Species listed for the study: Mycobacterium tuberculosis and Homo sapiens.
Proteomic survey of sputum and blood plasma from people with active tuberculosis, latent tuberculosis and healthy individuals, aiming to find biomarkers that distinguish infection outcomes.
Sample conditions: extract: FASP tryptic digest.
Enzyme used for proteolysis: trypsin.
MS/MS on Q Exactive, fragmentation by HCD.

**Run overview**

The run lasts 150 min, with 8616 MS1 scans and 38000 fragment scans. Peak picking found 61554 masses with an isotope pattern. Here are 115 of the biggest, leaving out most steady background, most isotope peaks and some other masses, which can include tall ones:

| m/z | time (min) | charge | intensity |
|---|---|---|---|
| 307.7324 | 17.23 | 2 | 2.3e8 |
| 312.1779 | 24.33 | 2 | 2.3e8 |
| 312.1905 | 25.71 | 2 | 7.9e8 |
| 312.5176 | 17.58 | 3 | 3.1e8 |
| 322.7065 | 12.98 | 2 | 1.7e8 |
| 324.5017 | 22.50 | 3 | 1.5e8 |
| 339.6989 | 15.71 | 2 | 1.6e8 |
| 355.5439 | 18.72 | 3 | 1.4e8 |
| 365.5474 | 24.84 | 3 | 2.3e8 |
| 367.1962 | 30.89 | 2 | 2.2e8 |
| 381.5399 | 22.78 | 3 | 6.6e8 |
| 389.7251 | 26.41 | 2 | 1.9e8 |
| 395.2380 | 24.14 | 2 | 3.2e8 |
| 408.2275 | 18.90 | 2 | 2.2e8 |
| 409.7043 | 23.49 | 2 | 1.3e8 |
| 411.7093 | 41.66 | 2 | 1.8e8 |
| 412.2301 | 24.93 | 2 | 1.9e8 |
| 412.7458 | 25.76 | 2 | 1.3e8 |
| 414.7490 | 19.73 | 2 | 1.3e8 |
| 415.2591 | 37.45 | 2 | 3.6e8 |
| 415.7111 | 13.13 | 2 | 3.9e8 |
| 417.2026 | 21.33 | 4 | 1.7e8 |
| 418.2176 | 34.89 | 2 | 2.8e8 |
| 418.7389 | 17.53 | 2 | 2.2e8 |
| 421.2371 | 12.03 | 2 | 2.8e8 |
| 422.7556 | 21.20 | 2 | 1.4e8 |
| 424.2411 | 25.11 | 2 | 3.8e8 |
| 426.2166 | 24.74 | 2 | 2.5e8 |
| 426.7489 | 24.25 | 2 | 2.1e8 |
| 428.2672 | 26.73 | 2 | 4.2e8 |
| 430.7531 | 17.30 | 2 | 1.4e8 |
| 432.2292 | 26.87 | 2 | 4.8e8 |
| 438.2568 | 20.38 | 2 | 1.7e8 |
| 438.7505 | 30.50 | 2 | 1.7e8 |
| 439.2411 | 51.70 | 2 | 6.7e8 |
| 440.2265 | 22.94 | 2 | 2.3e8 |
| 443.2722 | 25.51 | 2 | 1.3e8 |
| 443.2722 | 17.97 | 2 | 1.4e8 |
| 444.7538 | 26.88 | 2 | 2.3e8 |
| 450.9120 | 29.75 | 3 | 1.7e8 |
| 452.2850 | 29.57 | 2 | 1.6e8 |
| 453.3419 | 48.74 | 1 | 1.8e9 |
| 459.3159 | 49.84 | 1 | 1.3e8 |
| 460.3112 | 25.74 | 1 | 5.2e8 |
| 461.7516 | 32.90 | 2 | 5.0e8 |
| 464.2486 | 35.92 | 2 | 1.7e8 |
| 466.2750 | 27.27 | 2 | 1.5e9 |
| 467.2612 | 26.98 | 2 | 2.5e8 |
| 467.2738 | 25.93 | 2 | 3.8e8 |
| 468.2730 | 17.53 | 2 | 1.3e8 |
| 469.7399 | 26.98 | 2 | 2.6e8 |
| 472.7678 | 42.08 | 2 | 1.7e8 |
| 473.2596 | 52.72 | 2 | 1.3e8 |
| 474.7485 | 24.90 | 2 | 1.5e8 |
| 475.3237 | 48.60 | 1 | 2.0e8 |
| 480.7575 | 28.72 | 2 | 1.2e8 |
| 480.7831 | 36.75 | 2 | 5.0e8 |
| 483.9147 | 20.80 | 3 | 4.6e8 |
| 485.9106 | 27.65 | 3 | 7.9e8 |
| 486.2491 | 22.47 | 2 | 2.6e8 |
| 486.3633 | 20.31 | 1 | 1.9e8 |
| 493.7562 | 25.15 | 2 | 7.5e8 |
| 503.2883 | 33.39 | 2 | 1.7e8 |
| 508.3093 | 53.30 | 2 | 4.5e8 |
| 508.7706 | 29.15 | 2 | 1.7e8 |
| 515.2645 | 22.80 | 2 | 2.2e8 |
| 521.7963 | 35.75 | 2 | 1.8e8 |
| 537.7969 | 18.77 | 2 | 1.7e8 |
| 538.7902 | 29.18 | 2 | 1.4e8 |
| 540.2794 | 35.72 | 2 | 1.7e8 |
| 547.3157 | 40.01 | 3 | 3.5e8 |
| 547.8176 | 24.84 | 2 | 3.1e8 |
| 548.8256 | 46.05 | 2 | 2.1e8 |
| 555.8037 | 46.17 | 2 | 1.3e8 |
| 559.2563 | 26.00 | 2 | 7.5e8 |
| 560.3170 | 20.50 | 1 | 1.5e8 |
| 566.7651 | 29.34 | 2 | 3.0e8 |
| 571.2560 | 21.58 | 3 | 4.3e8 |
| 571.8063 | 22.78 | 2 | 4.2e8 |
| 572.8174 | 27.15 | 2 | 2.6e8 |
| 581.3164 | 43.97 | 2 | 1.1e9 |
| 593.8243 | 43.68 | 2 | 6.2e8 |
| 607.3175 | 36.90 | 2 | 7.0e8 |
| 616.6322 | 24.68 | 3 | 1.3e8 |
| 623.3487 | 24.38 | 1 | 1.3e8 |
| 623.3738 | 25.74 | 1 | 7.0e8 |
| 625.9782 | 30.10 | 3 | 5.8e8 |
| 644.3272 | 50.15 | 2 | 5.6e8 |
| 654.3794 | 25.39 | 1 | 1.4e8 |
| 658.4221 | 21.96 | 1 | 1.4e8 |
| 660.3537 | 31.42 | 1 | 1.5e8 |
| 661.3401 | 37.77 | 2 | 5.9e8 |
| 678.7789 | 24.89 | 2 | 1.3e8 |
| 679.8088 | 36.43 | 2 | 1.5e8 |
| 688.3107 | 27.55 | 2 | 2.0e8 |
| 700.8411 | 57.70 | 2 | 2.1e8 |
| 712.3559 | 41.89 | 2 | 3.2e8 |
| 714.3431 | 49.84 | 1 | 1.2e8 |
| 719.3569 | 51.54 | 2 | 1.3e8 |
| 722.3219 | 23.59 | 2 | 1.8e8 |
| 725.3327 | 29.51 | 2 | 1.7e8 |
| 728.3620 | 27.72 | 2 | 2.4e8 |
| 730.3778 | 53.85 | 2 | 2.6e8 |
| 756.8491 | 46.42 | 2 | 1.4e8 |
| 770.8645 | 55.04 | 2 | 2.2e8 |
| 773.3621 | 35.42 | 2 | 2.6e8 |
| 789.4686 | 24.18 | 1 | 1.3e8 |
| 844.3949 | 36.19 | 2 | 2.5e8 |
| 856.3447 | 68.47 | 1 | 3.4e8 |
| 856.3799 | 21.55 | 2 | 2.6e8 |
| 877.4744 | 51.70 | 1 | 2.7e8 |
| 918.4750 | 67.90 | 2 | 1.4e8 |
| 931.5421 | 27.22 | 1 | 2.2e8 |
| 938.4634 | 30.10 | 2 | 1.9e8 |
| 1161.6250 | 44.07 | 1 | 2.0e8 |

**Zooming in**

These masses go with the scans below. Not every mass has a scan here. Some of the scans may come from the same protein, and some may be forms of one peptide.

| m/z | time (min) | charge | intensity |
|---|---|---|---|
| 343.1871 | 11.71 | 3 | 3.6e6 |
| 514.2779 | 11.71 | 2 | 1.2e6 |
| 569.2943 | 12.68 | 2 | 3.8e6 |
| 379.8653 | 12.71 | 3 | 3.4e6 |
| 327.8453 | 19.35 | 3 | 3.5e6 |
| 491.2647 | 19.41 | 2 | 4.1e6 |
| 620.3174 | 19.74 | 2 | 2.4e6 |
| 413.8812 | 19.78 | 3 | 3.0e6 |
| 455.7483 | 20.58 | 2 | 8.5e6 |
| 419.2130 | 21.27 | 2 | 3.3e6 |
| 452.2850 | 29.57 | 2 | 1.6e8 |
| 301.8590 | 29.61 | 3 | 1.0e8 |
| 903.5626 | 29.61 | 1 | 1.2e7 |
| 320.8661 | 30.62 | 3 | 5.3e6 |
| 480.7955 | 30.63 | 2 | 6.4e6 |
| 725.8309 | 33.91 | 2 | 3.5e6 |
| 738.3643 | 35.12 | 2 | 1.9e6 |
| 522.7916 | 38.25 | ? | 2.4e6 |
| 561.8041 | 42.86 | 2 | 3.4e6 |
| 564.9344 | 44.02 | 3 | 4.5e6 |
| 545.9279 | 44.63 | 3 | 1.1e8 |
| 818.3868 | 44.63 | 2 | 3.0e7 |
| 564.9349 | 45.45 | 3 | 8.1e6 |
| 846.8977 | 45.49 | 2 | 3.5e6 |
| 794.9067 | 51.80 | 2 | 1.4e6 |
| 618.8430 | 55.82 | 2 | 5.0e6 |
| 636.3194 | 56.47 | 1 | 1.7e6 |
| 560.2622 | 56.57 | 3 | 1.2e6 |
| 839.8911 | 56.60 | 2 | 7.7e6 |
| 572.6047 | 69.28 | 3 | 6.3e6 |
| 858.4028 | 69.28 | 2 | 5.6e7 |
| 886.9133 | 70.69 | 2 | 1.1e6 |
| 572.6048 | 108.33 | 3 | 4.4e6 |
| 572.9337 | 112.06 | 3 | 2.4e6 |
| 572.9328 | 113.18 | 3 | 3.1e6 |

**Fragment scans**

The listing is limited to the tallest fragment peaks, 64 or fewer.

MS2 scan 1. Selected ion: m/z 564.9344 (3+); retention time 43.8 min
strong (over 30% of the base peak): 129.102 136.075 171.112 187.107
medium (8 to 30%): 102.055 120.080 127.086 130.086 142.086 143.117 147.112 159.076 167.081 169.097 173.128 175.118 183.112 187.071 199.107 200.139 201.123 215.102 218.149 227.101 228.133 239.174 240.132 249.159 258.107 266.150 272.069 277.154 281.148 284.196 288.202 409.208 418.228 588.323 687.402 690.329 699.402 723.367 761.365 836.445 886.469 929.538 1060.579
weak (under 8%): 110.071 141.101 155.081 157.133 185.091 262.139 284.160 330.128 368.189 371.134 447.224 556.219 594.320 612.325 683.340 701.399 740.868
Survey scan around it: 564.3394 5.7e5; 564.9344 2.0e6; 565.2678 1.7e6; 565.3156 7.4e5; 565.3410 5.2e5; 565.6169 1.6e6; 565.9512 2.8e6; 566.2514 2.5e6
Shortlist:
* TPEVDDEALEK[+57.0215]FDK (70%)
* TPEVDDEALE[+57.0215]KFDK (5%)
The doubt is over which residue is modified.
Identified fragments (top candidate):
- 102.055: imm. E
- 120.080: imm. F
- 129.102: y1-H2O
- 130.086: y1-NH3
- 147.112: y1
- 171.112: a2
- 199.107: b2
- 262.139: y2
- 409.208: y3
- 594.320: y4
- 683.340: y11(2+)
- 723.367: y5
- 836.445: y6

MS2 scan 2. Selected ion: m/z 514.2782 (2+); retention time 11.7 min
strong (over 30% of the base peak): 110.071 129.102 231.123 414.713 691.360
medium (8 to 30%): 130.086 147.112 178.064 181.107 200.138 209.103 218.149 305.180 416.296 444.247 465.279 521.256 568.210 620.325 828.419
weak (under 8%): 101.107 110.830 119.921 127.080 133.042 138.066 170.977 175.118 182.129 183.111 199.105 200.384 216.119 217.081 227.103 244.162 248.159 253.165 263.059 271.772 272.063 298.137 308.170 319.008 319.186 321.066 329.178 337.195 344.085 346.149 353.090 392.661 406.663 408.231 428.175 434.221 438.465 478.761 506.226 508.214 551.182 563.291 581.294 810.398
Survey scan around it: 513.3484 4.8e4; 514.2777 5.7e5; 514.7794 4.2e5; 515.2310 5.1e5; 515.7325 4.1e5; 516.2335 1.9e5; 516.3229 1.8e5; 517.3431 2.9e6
Shortlist:
* AKHAVSEGTK (99%)
Identified fragments:
- 101.107: imm. K
- 110.071: imm. H
- 129.102: y1-H2O
- 130.086: y1-NH3
- 147.112: y1
- 181.107: int HA-CO
- 182.129: b2-H2O
- 183.111: b2-NH3
- 200.138: b2
- 209.103: int HA
- 217.081: int SE
- 248.159: y2
- 305.180: y3
- 308.170: int HAV
- 319.186: b3-H2O
- 337.195: b3
- 408.231: b4
- 414.713: y8(2+)
- 434.221: y4
- 478.761: y9(2+)
- 521.256: y5
- 620.325: y6
- 691.360: y7
- 810.398: y8-H2O
- 828.419: y8

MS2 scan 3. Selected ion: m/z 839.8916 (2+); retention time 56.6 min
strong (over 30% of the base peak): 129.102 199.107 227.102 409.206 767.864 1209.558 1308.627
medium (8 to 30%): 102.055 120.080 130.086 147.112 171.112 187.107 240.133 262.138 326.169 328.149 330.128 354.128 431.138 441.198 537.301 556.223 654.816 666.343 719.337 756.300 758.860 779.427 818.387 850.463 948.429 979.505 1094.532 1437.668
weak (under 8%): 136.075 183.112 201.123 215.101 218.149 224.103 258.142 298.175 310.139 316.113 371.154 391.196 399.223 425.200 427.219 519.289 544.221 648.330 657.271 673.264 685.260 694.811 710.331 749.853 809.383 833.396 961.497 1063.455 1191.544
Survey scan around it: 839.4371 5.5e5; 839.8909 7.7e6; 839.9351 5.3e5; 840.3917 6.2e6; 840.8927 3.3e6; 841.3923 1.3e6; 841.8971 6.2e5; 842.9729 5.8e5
Shortlist:
* [+43.0058]-TPEVDDEALEKFDK (90%)
Identified fragments:
- 102.055: imm. E
- 120.080: imm. F
- 129.102: y1-H2O
- 130.086: y1-NH3
- 147.112: y1
- 187.107: int VD-CO
- 199.107: int PE-CO
- 215.101: int VD
- 224.103: b2-H2O
- 227.102: int PE
- 240.133: int EK-H2O
- 258.142: int EK
- 262.138: y2
- 316.113: int DEA
- 326.169: int PEV
- 330.128: int VDD
- 371.154: b3
- 391.196: y3-H2O
- 409.206: y3
- 431.138: int DDEA
- 441.198: int PEVD
- 519.289: y4-H2O
- 537.301: y4
- 556.223: int PEVDD
- 648.330: y5-H2O
- 654.816: y11(2+)
- 666.343: y5
- 685.260: int PEVDDE
- 710.331: y12-H2O(2+)
- 719.337: y12(2+)
- 758.860: y13-H2O(2+)
- 767.864: y13(2+)
- 779.427: y6
- 850.463: y7
- 961.497: y8-H2O
- 979.505: y8
- 1094.532: y9
- 1191.544: y10-H2O
- 1209.558: y10
- 1308.627: y11
- 1437.668: y12

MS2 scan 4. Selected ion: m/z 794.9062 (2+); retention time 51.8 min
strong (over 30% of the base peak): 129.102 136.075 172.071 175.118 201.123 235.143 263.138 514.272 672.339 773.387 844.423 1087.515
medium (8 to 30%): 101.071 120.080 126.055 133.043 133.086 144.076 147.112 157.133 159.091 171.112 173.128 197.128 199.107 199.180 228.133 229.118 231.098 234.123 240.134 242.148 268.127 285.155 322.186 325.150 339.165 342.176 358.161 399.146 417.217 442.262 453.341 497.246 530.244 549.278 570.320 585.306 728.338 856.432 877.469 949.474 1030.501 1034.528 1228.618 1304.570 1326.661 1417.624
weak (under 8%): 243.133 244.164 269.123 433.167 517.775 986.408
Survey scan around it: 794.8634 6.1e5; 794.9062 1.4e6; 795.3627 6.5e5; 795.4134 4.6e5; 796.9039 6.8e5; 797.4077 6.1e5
Shortlist:
* VYVEELKPTPEGDL (60%)
Identified fragments:
- 136.075: imm. Y
- 229.118: y2-H2O
- 235.143: a2
- 263.138: b2
- 530.244: y5
- 728.338: y7
- 844.423: b7-NH3
- 856.432: y8
- 1326.661: y12

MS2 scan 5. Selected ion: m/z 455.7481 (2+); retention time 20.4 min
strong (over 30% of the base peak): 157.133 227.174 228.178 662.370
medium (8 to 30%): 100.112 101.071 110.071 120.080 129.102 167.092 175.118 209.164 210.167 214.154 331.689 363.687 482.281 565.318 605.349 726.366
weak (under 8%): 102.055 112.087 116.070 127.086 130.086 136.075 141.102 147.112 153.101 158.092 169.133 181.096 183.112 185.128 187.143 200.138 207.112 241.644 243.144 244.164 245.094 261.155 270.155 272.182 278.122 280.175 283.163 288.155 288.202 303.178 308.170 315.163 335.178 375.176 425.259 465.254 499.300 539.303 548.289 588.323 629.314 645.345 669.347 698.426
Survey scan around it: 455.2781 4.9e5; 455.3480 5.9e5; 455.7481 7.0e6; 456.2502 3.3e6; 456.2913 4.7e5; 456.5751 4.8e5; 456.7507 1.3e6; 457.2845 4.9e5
Shortlist:
* ALPM[+15.9949]H[+57.0215]IR (90%)
Identified fragments:
- 110.071: imm. H
- 112.087: imm. R-NH3
- 157.133: a2
- 158.092: y1-NH3
- 175.118: y1
- 185.128: b2
- 283.163: y4-CH4SO(2+)
- 288.202: y2
- 315.163: y4(2+)
- 331.689: y5-CH4SO(2+)
- 363.687: y5(2+)
- 465.254: y3-NH3
- 482.281: y3
- 565.318: y4-CH4SO
- 629.314: y4
- 662.370: y5-CH4SO
- 726.366: y5

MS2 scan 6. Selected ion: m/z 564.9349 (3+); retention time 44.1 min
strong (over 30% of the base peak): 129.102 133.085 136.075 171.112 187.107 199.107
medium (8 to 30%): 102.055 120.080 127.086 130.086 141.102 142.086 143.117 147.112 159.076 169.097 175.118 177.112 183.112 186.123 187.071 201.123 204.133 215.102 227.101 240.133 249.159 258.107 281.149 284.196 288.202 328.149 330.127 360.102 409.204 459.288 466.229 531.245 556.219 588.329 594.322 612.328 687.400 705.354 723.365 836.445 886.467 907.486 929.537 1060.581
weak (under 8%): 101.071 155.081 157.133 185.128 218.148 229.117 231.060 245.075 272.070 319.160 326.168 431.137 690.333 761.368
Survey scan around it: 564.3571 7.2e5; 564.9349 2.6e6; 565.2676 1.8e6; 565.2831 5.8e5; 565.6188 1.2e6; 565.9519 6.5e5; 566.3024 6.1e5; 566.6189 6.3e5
Shortlist:
* TPEVDDEALEKFD[+57.0215]K (70%)
Identified fragments:
- 102.055: imm. E
- 120.080: imm. F
- 129.102: y1-H2O
- 130.086: y1-NH3
- 147.112: y1
- 171.112: a2
- 199.107: b2
- 319.160: y2
- 326.168: int PEV
- 328.149: b3
- 330.127: int VDD
- 360.102: int DDE
- 409.204: b4-H2O
- 431.137: int DDEA
- 466.229: y3
- 556.219: int PEVDD
- 594.322: y4
- 705.354: y5-H2O
- 723.365: y5
- 836.445: y6
- 907.486: y7

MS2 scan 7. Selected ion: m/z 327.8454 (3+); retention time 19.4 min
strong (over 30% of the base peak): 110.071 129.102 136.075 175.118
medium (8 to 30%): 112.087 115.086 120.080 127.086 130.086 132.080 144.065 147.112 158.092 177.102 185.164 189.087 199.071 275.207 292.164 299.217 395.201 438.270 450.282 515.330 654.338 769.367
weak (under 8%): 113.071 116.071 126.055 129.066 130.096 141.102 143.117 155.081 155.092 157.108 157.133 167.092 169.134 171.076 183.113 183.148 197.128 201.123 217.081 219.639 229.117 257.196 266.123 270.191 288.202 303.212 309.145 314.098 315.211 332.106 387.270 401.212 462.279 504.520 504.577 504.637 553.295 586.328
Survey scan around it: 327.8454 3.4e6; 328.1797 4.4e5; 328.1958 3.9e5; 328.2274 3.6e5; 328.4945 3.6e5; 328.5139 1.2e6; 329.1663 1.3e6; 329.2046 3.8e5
Shortlist:
* VLDTDYKK (99%)
Identified fragments:
- 129.102: y1-H2O
- 130.086: y1-NH3
- 136.075: imm. Y
- 147.112: y1
- 185.164: a2
- 219.639: y3(2+)
- 257.196: y2-H2O
- 275.207: y2
- 438.270: y3
- 553.295: y4
- 654.338: y5
- 769.367: y6

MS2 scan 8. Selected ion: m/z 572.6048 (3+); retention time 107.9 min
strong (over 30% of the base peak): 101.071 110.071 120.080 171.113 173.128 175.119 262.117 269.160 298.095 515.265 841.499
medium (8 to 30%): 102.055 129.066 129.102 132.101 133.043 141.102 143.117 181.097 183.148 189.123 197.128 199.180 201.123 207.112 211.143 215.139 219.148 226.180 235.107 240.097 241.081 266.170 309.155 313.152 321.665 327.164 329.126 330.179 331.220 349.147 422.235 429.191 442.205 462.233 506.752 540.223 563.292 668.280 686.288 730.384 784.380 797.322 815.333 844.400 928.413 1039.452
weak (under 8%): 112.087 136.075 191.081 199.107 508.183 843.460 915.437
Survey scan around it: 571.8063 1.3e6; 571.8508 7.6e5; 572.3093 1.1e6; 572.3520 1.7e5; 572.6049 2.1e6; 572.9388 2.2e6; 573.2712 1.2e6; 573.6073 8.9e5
Shortlist:
* LSFNPTQLEEQC[+57.0215]HI (99%)
Identified fragments:
- 101.071: imm. Q
- 102.055: imm. E
- 110.071: imm. H
- 120.080: imm. F
- 132.101: y1
- 133.043: imm. C(cam)
- 173.128: a2
- 201.123: b2
- 269.160: y2
- 309.155: int PTQ-H2O
- 313.152: int NPT
- 327.164: int PTQ
- 330.179: b3-H2O
- 349.147: int SFN
- 429.191: y3
- 462.233: b4
- 540.223: y4-NH3
- 668.280: y5-H2O
- 686.288: y5
- 797.322: y6-H2O
- 815.333: y6
- 928.413: y7
- 1039.452: y8-NH3

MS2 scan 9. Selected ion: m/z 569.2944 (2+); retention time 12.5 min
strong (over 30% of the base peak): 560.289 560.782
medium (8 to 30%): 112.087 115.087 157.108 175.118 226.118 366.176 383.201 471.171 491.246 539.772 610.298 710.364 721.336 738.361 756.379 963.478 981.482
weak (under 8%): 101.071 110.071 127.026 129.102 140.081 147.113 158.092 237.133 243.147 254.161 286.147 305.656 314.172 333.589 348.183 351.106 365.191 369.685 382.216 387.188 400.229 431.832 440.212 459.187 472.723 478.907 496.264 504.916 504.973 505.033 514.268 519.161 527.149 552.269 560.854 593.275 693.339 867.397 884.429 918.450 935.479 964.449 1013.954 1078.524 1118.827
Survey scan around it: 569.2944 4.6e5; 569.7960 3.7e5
Shortlist:
* RPQGGNQPQR (99%)
Identified fragments:
- 101.071: imm. Q
- 112.087: imm. R-NH3
- 157.108: y1-H2O
- 158.092: y1-NH3
- 175.118: y1
- 226.118: int PQ
- 237.133: b2-NH3
- 254.161: b2
- 286.147: y2-NH3
- 305.656: b6(2+)
- 365.191: b3-NH3
- 369.685: b7(2+)
- 382.216: b3
- 383.201: y3-NH3
- 400.229: y3
- 491.246: y9(2+)
- 496.264: b5
- 560.289: precursor-H2O(2+)
- 560.782: precursor-NH3(2+)
- 593.275: b6-NH3
- 610.298: b6
- 710.364: a7
- 721.336: b7-NH3
- 738.361: b7
- 756.379: y7
- 867.397: y8-NH3
- 884.429: y8
- 935.479: a9
- 963.478: b9
- 964.449: y9-NH3
- 981.482: y9

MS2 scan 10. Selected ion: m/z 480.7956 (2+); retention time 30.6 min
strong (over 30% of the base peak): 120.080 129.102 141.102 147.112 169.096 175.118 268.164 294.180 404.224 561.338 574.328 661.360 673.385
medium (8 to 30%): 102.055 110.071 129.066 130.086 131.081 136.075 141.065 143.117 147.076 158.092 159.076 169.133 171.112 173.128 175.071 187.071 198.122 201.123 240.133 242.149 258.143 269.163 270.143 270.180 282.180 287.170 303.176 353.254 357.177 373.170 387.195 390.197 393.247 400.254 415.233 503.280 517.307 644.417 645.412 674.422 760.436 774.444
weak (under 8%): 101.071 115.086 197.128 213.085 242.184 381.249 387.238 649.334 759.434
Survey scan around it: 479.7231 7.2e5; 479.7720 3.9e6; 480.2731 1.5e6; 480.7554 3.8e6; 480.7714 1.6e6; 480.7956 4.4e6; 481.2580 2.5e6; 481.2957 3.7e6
Shortlist:
* [+57.0215]-TKIPAVFK (85%)
Identified fragments:
- 120.080: imm. F
- 129.102: y1-H2O
- 130.086: y1-NH3
- 131.081: a1
- 147.112: y1
- 159.076: b1
- 268.164: int PAV
- 269.163: b2-H2O
- 270.143: b2-NH3
- 282.180: int IPA
- 287.170: b2
- 294.180: y2
- 381.249: int IPAV
- 393.247: y3
- 400.254: b3
- 415.233: int PAVF
- 561.338: y5
- 674.422: y6

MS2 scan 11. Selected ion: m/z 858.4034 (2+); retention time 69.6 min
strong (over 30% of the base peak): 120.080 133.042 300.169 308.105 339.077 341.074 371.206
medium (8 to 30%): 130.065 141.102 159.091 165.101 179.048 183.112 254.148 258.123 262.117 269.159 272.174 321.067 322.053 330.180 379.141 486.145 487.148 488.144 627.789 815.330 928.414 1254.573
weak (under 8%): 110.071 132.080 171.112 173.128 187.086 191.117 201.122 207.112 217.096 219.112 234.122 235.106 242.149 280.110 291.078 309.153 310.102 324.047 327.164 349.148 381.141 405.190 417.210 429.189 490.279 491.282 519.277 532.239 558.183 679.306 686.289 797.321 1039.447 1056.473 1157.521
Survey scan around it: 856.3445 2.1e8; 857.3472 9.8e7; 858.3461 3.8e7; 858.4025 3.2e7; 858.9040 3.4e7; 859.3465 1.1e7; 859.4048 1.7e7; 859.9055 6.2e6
Same neutral mass as scan 8, in a different charge state, but 38 min earlier. Shared peaks include scan 8's b2, y2, y3, y5, y6 and y7.
Shortlist:
* LSFNPTQLEEQC[+57.0215]HI (99%)
Identified fragments:
- 110.071: imm. H
- 120.080: imm. F
- 133.042: imm. C(cam)
- 173.128: a2
- 183.112: b2-H2O
- 201.122: b2
- 269.159: y2
- 309.153: int PTQ-H2O
- 327.164: int PTQ
- 330.180: b3-H2O
- 349.148: int SFN
- 429.189: y3
- 627.789: y10(2+)
- 686.289: y5
- 797.321: y6-H2O
- 815.330: y6
- 928.414: y7
- 1039.447: y8-NH3
- 1056.473: y8
- 1157.521: y9
- 1254.573: y10

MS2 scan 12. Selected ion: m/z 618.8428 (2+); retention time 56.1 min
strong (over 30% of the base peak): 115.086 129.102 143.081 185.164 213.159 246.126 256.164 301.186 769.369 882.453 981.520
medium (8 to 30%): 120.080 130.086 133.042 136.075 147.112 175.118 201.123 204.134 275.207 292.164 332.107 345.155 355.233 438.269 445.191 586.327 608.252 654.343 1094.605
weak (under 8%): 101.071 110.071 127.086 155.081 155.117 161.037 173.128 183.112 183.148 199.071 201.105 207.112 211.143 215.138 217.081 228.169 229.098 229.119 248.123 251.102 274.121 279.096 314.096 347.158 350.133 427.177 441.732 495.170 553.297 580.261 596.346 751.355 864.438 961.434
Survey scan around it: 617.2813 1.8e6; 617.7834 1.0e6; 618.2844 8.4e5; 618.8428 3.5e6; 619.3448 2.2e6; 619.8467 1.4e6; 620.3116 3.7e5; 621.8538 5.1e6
Against scan 7, this peptide measures about 255.16 Da heavier. Shared peaks include scan 7's y1, y2, y3, y4, y5 and y6.
Shortlist:
* [+43.0058]-VLVLDTDYKK (90%)
Identified fragments:
- 115.086: a1
- 129.102: y1-H2O
- 130.086: y1-NH3
- 136.075: imm. Y
- 143.081: b1
- 147.112: y1
- 185.164: int LV-CO
- 199.071: int DT-H2O
- 201.123: int LD-CO
- 213.159: int LV
- 217.081: int DT
- 228.169: a2
- 229.119: int LD
- 251.102: int DY-CO
- 256.164: b2
- 275.207: y2
- 279.096: int DY
- 292.164: int YK
- 314.096: int DTD-H2O
- 332.107: int DTD
- 355.233: b3
- 438.269: y3
- 441.732: y7(2+)
- 445.191: int LDTD
- 495.170: int DTDY
- 553.297: y4
- 654.343: y5
- 751.355: y6-H2O
- 769.369: y6
- 864.438: y7-H2O
- 882.453: y7
- 981.520: y8
- 1094.605: y9

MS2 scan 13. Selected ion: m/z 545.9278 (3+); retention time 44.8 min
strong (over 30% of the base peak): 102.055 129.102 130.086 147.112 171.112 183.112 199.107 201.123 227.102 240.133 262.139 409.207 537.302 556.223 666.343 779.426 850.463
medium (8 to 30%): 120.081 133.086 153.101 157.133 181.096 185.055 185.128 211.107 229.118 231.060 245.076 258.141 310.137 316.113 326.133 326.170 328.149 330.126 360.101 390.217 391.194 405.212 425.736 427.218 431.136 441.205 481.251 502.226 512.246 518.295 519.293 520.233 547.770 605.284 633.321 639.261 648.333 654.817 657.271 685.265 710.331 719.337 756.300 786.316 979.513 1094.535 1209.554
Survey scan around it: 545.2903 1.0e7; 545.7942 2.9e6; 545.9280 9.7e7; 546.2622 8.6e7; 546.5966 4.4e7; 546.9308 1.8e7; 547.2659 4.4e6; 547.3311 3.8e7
Against scan 3, the neutral mass is about 43.01 Da lighter. Recurring here: scan 3's y5, y6, y7, y8, y9, y10, y11(2+) and y12(2+). Shifted by that mass: scan 3's b3 to 328.149.
Shortlist:
* TPEVDDEALEKFDK (99%)
Identified fragments:
- 102.055: imm. E
- 120.081: imm. F
- 129.102: y1-H2O
- 130.086: y1-NH3
- 147.112: y1
- 157.133: int AL-CO
- 171.112: a2
- 181.096: b2-H2O
- 185.128: int AL
- 199.107: b2
- 201.123: int EV-CO
- 211.107: int EV-H2O
- 227.102: int PE
- 229.118: int EV
- 231.060: int DD
- 245.076: int DE
- 262.139: y2
- 310.137: b3-H2O
- 316.113: int DEA
- 326.170: int PEV
- 328.149: b3
- 330.126: int VDD
- 360.101: int DDE
- 390.217: y6(2+)
- 391.194: y3-H2O
- 405.212: int EKF
- 409.207: y3
- 425.736: y7(2+)
- 427.218: b4
- 431.136: int DDEA
- 481.251: y8-H2O(2+)
- 512.246: y13(3+)
- 518.295: int LEKF
- 519.293: y4-H2O
- 537.302: y4
- 547.770: y9(2+)
- 556.223: int PEVDD
- 605.284: y10(2+)
- 639.261: b6-H2O
- 648.333: y5-H2O
- 654.817: y11(2+)
- 657.271: b6
- 666.343: y5
- 685.265: int PEVDDE
- 710.331: y12-H2O(2+)
- 719.337: y12(2+)
- 779.426: y6
- 786.316: b7
- 850.463: y7
- 979.513: y8
- 1094.535: y9
- 1209.554: y10

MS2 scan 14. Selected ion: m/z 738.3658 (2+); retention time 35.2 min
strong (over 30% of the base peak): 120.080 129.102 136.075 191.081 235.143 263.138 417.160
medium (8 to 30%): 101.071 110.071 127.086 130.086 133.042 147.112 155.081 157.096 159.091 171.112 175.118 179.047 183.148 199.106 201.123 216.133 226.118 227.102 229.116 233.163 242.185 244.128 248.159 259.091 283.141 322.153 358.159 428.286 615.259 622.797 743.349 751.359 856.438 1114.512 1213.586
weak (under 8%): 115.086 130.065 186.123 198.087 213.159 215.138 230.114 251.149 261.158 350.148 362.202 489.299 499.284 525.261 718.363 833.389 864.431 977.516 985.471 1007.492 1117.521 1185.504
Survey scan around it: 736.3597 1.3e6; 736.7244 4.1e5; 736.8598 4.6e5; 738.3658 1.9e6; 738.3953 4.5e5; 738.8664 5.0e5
Shortlist:
* VYVEELKPTPEGD (99%)
Identified fragments:
- 136.075: imm. Y
- 235.143: a2
- 263.138: b2
- 358.159: int VEE
- 362.202: b3
- 417.160: y4
- 615.259: y6
- 743.349: y7
- 856.438: y8
- 985.471: y9
- 1114.512: y10
- 1213.586: y11

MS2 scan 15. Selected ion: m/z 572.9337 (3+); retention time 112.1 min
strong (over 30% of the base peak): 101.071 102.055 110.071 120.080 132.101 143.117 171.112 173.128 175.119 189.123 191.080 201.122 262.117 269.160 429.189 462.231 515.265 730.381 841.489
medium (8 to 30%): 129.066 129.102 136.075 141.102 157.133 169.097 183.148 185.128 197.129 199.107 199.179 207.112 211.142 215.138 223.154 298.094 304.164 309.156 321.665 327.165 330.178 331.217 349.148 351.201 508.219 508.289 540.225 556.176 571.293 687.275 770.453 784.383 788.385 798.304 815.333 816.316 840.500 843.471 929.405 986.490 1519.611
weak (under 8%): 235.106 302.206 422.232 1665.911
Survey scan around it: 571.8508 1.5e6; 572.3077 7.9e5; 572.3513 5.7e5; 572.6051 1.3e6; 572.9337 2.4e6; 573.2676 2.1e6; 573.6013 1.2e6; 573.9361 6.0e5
Relative to scan 8, this peptide measures about 0.99 Da heavier. The peaks in common include scan 8's b2, b4, y1, y2 and y3. Moved by the same mass: scan 8's y5 to 687.275, y6 to 816.316, y7 to 929.405.
Shortlist:
* LSFNPTQLEEQ[+0.9840]C[+57.0215]HI (95%)
Identified fragments:
- 101.071: imm. Q
- 102.055: imm. E
- 110.071: imm. H
- 120.080: imm. F
- 132.101: y1
- 173.128: a2
- 201.122: b2
- 269.160: y2
- 309.156: int PTQ-H2O
- 327.165: int PTQ
- 330.178: b3-H2O
- 349.148: int SFN
- 429.189: y3
- 462.231: b4
- 540.225: y4-H2O
- 556.176: int EQ[+0.9840]C[+57.0215]H
- 687.275: y5
- 788.385: b7
- 798.304: y6-H2O
- 816.316: y6
- 929.405: y7

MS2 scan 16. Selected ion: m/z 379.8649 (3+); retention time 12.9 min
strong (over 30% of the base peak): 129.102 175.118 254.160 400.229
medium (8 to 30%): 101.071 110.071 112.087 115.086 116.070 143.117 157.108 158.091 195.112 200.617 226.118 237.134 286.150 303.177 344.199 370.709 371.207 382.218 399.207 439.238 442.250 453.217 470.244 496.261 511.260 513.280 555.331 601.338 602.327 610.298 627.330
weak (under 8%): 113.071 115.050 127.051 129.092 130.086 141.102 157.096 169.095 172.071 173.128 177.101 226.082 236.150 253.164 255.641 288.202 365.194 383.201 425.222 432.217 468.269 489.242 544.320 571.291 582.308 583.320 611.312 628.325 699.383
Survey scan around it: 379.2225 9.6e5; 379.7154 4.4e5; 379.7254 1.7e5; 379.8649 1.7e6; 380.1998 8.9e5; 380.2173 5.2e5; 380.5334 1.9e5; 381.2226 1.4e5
Same neutral mass as scan 9, at another charge and at about the same time. Shared peaks include scan 9's b2, b3, b5, b6, y1 and y3.
Shortlist:
* RPQGGNQPQR (99%)
Identified fragments:
- 101.071: imm. Q
- 112.087: imm. R-NH3
- 115.050: int GG
- 157.108: y1-H2O
- 158.091: y1-NH3
- 172.071: int GN
- 175.118: y1
- 200.617: y3(2+)
- 226.118: int PQ
- 236.150: b2-H2O
- 237.134: b2-NH3
- 254.160: b2
- 286.150: y2-NH3
- 303.177: y2
- 365.194: b3-NH3
- 382.218: b3
- 383.201: y3-NH3
- 400.229: y3
- 439.238: b4
- 468.269: a5
- 496.261: b5
- 511.260: y4-NH3
- 582.308: a6
- 610.298: b6

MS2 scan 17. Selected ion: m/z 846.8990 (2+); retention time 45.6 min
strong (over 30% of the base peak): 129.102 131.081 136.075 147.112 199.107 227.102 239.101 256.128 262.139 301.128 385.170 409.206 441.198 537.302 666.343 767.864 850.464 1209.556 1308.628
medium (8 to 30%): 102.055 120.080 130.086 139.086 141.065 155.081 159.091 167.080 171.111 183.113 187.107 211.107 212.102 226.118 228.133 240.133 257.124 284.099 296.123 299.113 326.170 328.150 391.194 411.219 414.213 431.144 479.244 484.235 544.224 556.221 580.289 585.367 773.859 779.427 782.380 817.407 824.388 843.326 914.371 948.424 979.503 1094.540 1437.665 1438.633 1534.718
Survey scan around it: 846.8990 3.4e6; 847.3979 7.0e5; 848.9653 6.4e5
Relative to scan 13, this peptide measures about 57.02 Da heavier. The peaks in common include scan 13's y3, y4, y5, y6, y7, y8, y9 and y10. Moved by the same mass: that scan's b2 to 256.128, b3 to 385.170, b4 to 484.235, b7 to 843.326.
Shortlist:
* [+57.0215]-TPEVDDEALEKFDK (85%)
Identified fragments:
- 102.055: imm. E
- 120.080: imm. F
- 129.102: y1-H2O
- 130.086: y1-NH3
- 131.081: a1
- 147.112: y1
- 199.107: int PE-CO
- 227.102: int PE
- 228.133: a2
- 256.128: b2
- 262.139: y2
- 326.170: int PEV
- 385.170: b3
- 391.194: y3-H2O
- 409.206: y3
- 441.198: int PEVD
- 484.235: b4
- 537.302: y4
- 556.221: int PEVDD
- 666.343: y5
- 767.864: y13(2+)
- 779.427: y6
- 843.326: b7
- 850.464: y7
- 914.371: b8
- 979.503: y8
- 1094.540: y9
- 1209.556: y10
- 1308.628: y11
- 1437.665: y12
- 1534.718: y13

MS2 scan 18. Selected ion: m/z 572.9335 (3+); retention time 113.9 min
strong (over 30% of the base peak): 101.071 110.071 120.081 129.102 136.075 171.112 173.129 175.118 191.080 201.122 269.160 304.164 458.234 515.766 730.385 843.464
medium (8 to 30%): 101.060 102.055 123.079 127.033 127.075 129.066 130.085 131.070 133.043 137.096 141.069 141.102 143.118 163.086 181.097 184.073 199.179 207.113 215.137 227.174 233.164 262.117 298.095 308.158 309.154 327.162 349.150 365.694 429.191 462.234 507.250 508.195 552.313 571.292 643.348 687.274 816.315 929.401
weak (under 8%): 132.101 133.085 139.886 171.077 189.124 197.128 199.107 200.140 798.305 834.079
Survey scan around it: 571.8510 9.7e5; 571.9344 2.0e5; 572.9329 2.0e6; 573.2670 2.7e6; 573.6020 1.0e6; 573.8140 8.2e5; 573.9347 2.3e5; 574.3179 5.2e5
Same precursor as scan 15, but 2 min later. Recurring here: scan 15's b2, b4, y1, y2, y3, y5, y6 and y7.
Shortlist:
* LSFNPTQLEEQ[+0.9840]C[+57.0215]HI (98%)
Identified fragments:
- 101.071: imm. Q
- 102.055: imm. E
- 110.071: imm. H
- 120.081: imm. F
- 132.101: y1
- 133.043: imm. C(cam)
- 173.129: a2
- 201.122: b2
- 269.160: y2
- 349.150: int SFN
- 429.191: y3
- 462.234: b4
- 687.274: y5
- 798.305: y6-H2O
- 816.315: y6
- 929.401: y7

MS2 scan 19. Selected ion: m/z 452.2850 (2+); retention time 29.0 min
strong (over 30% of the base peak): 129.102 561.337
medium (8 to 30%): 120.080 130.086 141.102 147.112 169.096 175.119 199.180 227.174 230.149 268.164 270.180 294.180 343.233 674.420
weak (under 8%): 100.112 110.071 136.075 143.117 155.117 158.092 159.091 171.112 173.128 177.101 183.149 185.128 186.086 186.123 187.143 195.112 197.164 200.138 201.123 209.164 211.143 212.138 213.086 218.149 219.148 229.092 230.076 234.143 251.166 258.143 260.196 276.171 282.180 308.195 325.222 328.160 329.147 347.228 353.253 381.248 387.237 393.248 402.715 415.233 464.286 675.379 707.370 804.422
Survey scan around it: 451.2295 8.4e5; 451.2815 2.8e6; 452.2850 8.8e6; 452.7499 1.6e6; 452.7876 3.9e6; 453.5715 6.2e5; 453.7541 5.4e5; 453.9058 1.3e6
Against scan 10, the neutral mass is about 57.02 Da lighter. Shared peaks include that scan's y1, y2, y3, y5 and y6. Moved by the same mass: that scan's b2 to 230.149, b3 to 343.233.
Shortlist:
* TKIPAVFK (99%)
Identified fragments:
- 120.080: imm. F
- 129.102: y1-H2O
- 130.086: y1-NH3
- 147.112: y1
- 212.138: b2-H2O
- 230.149: b2
- 268.164: int PAV
- 276.171: y2-H2O
- 282.180: int IPA
- 294.180: y2
- 325.222: b3-H2O
- 343.233: b3
- 381.248: int IPAV
- 393.248: y3
- 415.233: int PAVF
- 464.286: y4
- 561.337: y5
- 674.420: y6

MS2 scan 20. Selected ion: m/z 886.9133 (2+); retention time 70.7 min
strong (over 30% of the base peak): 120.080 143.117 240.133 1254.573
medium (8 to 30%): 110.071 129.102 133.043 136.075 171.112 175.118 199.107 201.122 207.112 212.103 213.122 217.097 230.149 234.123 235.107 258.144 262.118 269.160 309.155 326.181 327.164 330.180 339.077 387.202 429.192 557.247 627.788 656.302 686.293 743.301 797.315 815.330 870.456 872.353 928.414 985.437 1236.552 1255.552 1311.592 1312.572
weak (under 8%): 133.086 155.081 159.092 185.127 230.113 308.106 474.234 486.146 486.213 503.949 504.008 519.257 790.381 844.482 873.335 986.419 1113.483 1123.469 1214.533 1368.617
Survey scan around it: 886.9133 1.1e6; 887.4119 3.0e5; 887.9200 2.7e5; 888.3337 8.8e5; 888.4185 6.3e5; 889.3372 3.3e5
Against scan 8, this peptide measures about 57.02 Da heavier. Recurring here: scan 8's y2, y3, y5, y6 and y7. Shifted by that mass: scan 8's b2 to 258.144, b4 to 519.257.
Shortlist:
* [+57.0215]-LSFNPTQLEEQC[+57.0215]HI (85%)
Identified fragments:
- 110.071: imm. H
- 120.080: imm. F
- 133.043: imm. C(cam)
- 143.117: a1
- 171.112: b1
- 199.107: int PT
- 207.112: int SF-CO
- 212.103: int NP
- 217.097: int SF-H2O
- 230.113: int TQ
- 230.149: a2
- 234.123: int FN-CO
- 235.107: int SF
- 240.133: b2-H2O
- 258.144: b2
- 262.118: int FN
- 269.160: y2
- 309.155: int PTQ-H2O
- 327.164: int PTQ
- 387.202: b3-H2O
- 429.192: y3
- 519.257: b4
- 557.247: y4
- 627.788: y10(2+)
- 686.293: y5
- 797.315: y6-H2O
- 815.330: y6
- 928.414: y7
- 1236.552: y10-H2O
- 1254.573: y10
- 1368.617: y11

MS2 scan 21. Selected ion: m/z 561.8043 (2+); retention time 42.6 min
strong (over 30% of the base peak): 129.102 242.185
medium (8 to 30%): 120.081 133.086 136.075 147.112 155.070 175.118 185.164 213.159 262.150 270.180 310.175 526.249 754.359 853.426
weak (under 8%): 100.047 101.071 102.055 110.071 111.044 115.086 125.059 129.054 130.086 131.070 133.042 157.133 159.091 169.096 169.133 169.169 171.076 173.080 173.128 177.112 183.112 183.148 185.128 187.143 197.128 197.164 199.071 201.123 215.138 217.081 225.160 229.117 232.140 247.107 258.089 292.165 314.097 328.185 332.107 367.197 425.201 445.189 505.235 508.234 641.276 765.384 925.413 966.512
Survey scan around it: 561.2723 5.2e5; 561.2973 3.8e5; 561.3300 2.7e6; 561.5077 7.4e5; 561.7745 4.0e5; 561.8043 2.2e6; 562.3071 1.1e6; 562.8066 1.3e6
Shortlist:
* [+57.0215]-VLVLDTDYK (85%)
Identified fragments:
- 129.102: a1
- 130.086: y1-NH3
- 136.075: imm. Y
- 147.112: y1
- 185.164: int LV-CO
- 199.071: int DT-H2O
- 201.123: int LD-CO
- 213.159: int LV
- 217.081: int DT
- 229.117: int LD
- 242.185: a2
- 270.180: b2
- 292.165: y2-H2O
- 310.175: y2
- 314.097: int DTD-H2O
- 328.185: int VLD
- 332.107: int DTD
- 425.201: y3
- 445.189: int LDTD
- 508.234: y4-H2O
- 526.249: y4
- 641.276: y5
- 754.359: y6
- 853.426: y7
- 966.512: y8

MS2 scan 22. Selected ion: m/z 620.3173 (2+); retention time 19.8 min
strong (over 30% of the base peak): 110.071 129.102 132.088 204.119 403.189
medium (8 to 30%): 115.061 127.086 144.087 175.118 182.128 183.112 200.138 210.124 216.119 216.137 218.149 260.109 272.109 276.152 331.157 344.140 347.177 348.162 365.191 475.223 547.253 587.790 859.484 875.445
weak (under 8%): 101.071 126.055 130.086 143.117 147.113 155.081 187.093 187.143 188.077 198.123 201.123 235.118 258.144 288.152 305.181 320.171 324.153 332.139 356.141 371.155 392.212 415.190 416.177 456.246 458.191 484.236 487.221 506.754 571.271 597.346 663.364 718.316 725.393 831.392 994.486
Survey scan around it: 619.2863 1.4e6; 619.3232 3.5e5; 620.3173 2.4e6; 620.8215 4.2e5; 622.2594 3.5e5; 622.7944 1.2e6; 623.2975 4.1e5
Shortlist:
* QVHPDTGISSKA (99%)
Identified fragments:
- 101.071: a1
- 110.071: imm. H
- 200.138: a2
- 201.123: y2-NH3
- 210.124: b2-H2O
- 218.149: y2
- 258.144: int GIS
- 288.152: y3-NH3
- 305.181: y3
- 348.162: b3-NH3
- 365.191: b3
- 371.155: int PDTG
- 392.212: y4
- 484.236: int PDTGI
- 506.754: y10(2+)
- 571.271: int PDTGIS
- 663.364: y7
- 718.316: b7-NH3
- 831.392: b8-NH3
- 875.445: y9
- 994.486: y10-H2O

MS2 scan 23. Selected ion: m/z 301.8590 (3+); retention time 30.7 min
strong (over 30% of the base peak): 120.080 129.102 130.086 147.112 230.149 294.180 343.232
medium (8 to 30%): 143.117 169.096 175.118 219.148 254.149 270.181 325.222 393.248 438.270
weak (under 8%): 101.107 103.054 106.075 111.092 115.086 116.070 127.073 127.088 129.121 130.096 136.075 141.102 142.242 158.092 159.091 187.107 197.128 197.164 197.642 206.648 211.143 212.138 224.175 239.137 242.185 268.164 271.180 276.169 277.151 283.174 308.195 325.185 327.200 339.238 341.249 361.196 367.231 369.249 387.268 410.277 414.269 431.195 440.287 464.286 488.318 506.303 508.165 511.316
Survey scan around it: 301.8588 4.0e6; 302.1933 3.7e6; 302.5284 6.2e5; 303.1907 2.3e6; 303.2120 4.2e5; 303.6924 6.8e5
The same neutral mass as scan 19, at another charge, but 2 min later. Shared peaks include that scan's b2, b3, y1, y2, y3 and y4.
Shortlist:
* TKIPAVFK (99%)
Identified fragments:
- 101.107: imm. K
- 120.080: imm. F
- 129.102: y1-H2O
- 130.086: y1-NH3
- 141.102: int PA-CO
- 147.112: y1
- 169.096: int PA
- 197.128: y3(2+)
- 211.143: int IP
- 212.138: b2-H2O
- 230.149: b2
- 242.185: int KI
- 268.164: int PAV
- 276.169: y2-H2O
- 277.151: y2-NH3
- 294.180: y2
- 325.222: b3-H2O
- 339.238: int KIP
- 343.232: b3
- 393.248: y3
- 410.277: int KIPA
- 440.287: b4
- 464.286: y4
- 511.316: b5

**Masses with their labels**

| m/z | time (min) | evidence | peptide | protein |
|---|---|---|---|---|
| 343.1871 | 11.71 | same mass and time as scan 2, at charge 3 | AKHAVSEGTK | H2BC5 (or a close relative) |
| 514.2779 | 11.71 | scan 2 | AKHAVSEGTK | H2BC5 (or a close relative) |
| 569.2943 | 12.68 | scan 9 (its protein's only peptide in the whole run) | RPQGGNQPQR | PRB3 (or a close relative) (rests on one peptide) |
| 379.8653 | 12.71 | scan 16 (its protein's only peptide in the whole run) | RPQGGNQPQR | PRB3 (or a close relative) (rests on one peptide) |
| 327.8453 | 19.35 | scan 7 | VLDTDYKK | LGB of Bos taurus, a contaminant |
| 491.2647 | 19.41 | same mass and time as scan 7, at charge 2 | VLDTDYKK | LGB of Bos taurus, a contaminant |
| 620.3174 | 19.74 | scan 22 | QVHPDTGISSKA | H2BC5 (or a close relative) |
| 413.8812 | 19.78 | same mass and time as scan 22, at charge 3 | QVHPDTGISSKA | H2BC5 (or a close relative) |
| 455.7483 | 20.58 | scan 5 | ALPM[+15.9949]H[+57.0215]IR | LGB of Bos taurus, a contaminant |
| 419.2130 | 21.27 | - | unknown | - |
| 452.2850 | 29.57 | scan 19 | TKIPAVFK | LGB of Bos taurus, a contaminant |
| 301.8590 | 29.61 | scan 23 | TKIPAVFK | LGB of Bos taurus, a contaminant |
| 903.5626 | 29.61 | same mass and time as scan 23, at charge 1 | TKIPAVFK | LGB of Bos taurus, a contaminant |
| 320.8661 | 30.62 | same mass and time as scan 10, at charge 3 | [+57.0215]-TKIPAVFK | LGB of Bos taurus, a contaminant |
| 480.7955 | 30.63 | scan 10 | [+57.0215]-TKIPAVFK | LGB of Bos taurus, a contaminant |
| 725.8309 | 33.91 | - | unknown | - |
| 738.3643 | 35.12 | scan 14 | VYVEELKPTPEGD | LGB of Bos taurus, a contaminant |
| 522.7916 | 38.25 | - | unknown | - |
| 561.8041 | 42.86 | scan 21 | [+57.0215]-VLVLDTDYK | LGB of Bos taurus, a contaminant |
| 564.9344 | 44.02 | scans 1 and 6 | TPEVDDEALEKFD[+57.0215]K (uncertain) | LGB of Bos taurus, a contaminant, if the peptide is right |
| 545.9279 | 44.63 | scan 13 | TPEVDDEALEKFDK | LGB of Bos taurus, a contaminant |
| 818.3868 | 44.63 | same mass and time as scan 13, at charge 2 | TPEVDDEALEKFDK | LGB of Bos taurus, a contaminant |
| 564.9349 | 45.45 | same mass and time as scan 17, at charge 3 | [+57.0215]-TPEVDDEALEKFDK | LGB of Bos taurus, a contaminant |
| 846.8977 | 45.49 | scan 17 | [+57.0215]-TPEVDDEALEKFDK | LGB of Bos taurus, a contaminant |
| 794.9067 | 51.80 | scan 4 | VYVEELKPTPEGDL (uncertain) | LGB of Bos taurus, a contaminant, if the peptide is right |
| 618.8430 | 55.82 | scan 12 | [+43.0058]-VLVLDTDYKK | LGB of Bos taurus, a contaminant |
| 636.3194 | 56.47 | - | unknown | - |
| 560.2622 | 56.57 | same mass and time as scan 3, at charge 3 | [+43.0058]-TPEVDDEALEKFDK | LGB of Bos taurus, a contaminant |
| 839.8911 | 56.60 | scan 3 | [+43.0058]-TPEVDDEALEKFDK | LGB of Bos taurus, a contaminant |
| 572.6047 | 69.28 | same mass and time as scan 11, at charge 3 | LSFNPTQLEEQC[+57.0215]HI | LGB of Bos taurus, a contaminant |
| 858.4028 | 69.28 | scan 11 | LSFNPTQLEEQC[+57.0215]HI | LGB of Bos taurus, a contaminant |
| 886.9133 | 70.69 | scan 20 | [+57.0215]-LSFNPTQLEEQC[+57.0215]HI | LGB of Bos taurus, a contaminant |
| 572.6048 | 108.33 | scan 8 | LSFNPTQLEEQC[+57.0215]HI | LGB of Bos taurus, a contaminant |
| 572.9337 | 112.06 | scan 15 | LSFNPTQLEEQ[+0.9840]C[+57.0215]HI | LGB of Bos taurus, a contaminant |
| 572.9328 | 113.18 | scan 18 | LSFNPTQLEEQ[+0.9840]C[+57.0215]HI | LGB of Bos taurus, a contaminant |

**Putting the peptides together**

- Scans 2 and 22: 2 peptides of Histone H2B type 1-D (H2BC5, P58876). These scans cover residues 48-59 and 108-117 of its 126 residues. Each could also come from a close relative.
- Scans 3, 5, 7, 8, 10, 11, 12, 13, 14, 15, 17, 18, 19, 20, 21 and 23: 8 peptides of Beta-lactoglobulin (LGB, P02754, Bos taurus), a common contaminant. These scans cover residues 57-69, 92-99, 108-117, 141-154 and 158-178 of its 178 residues. Scans 1, 4 and 6 may belong here too.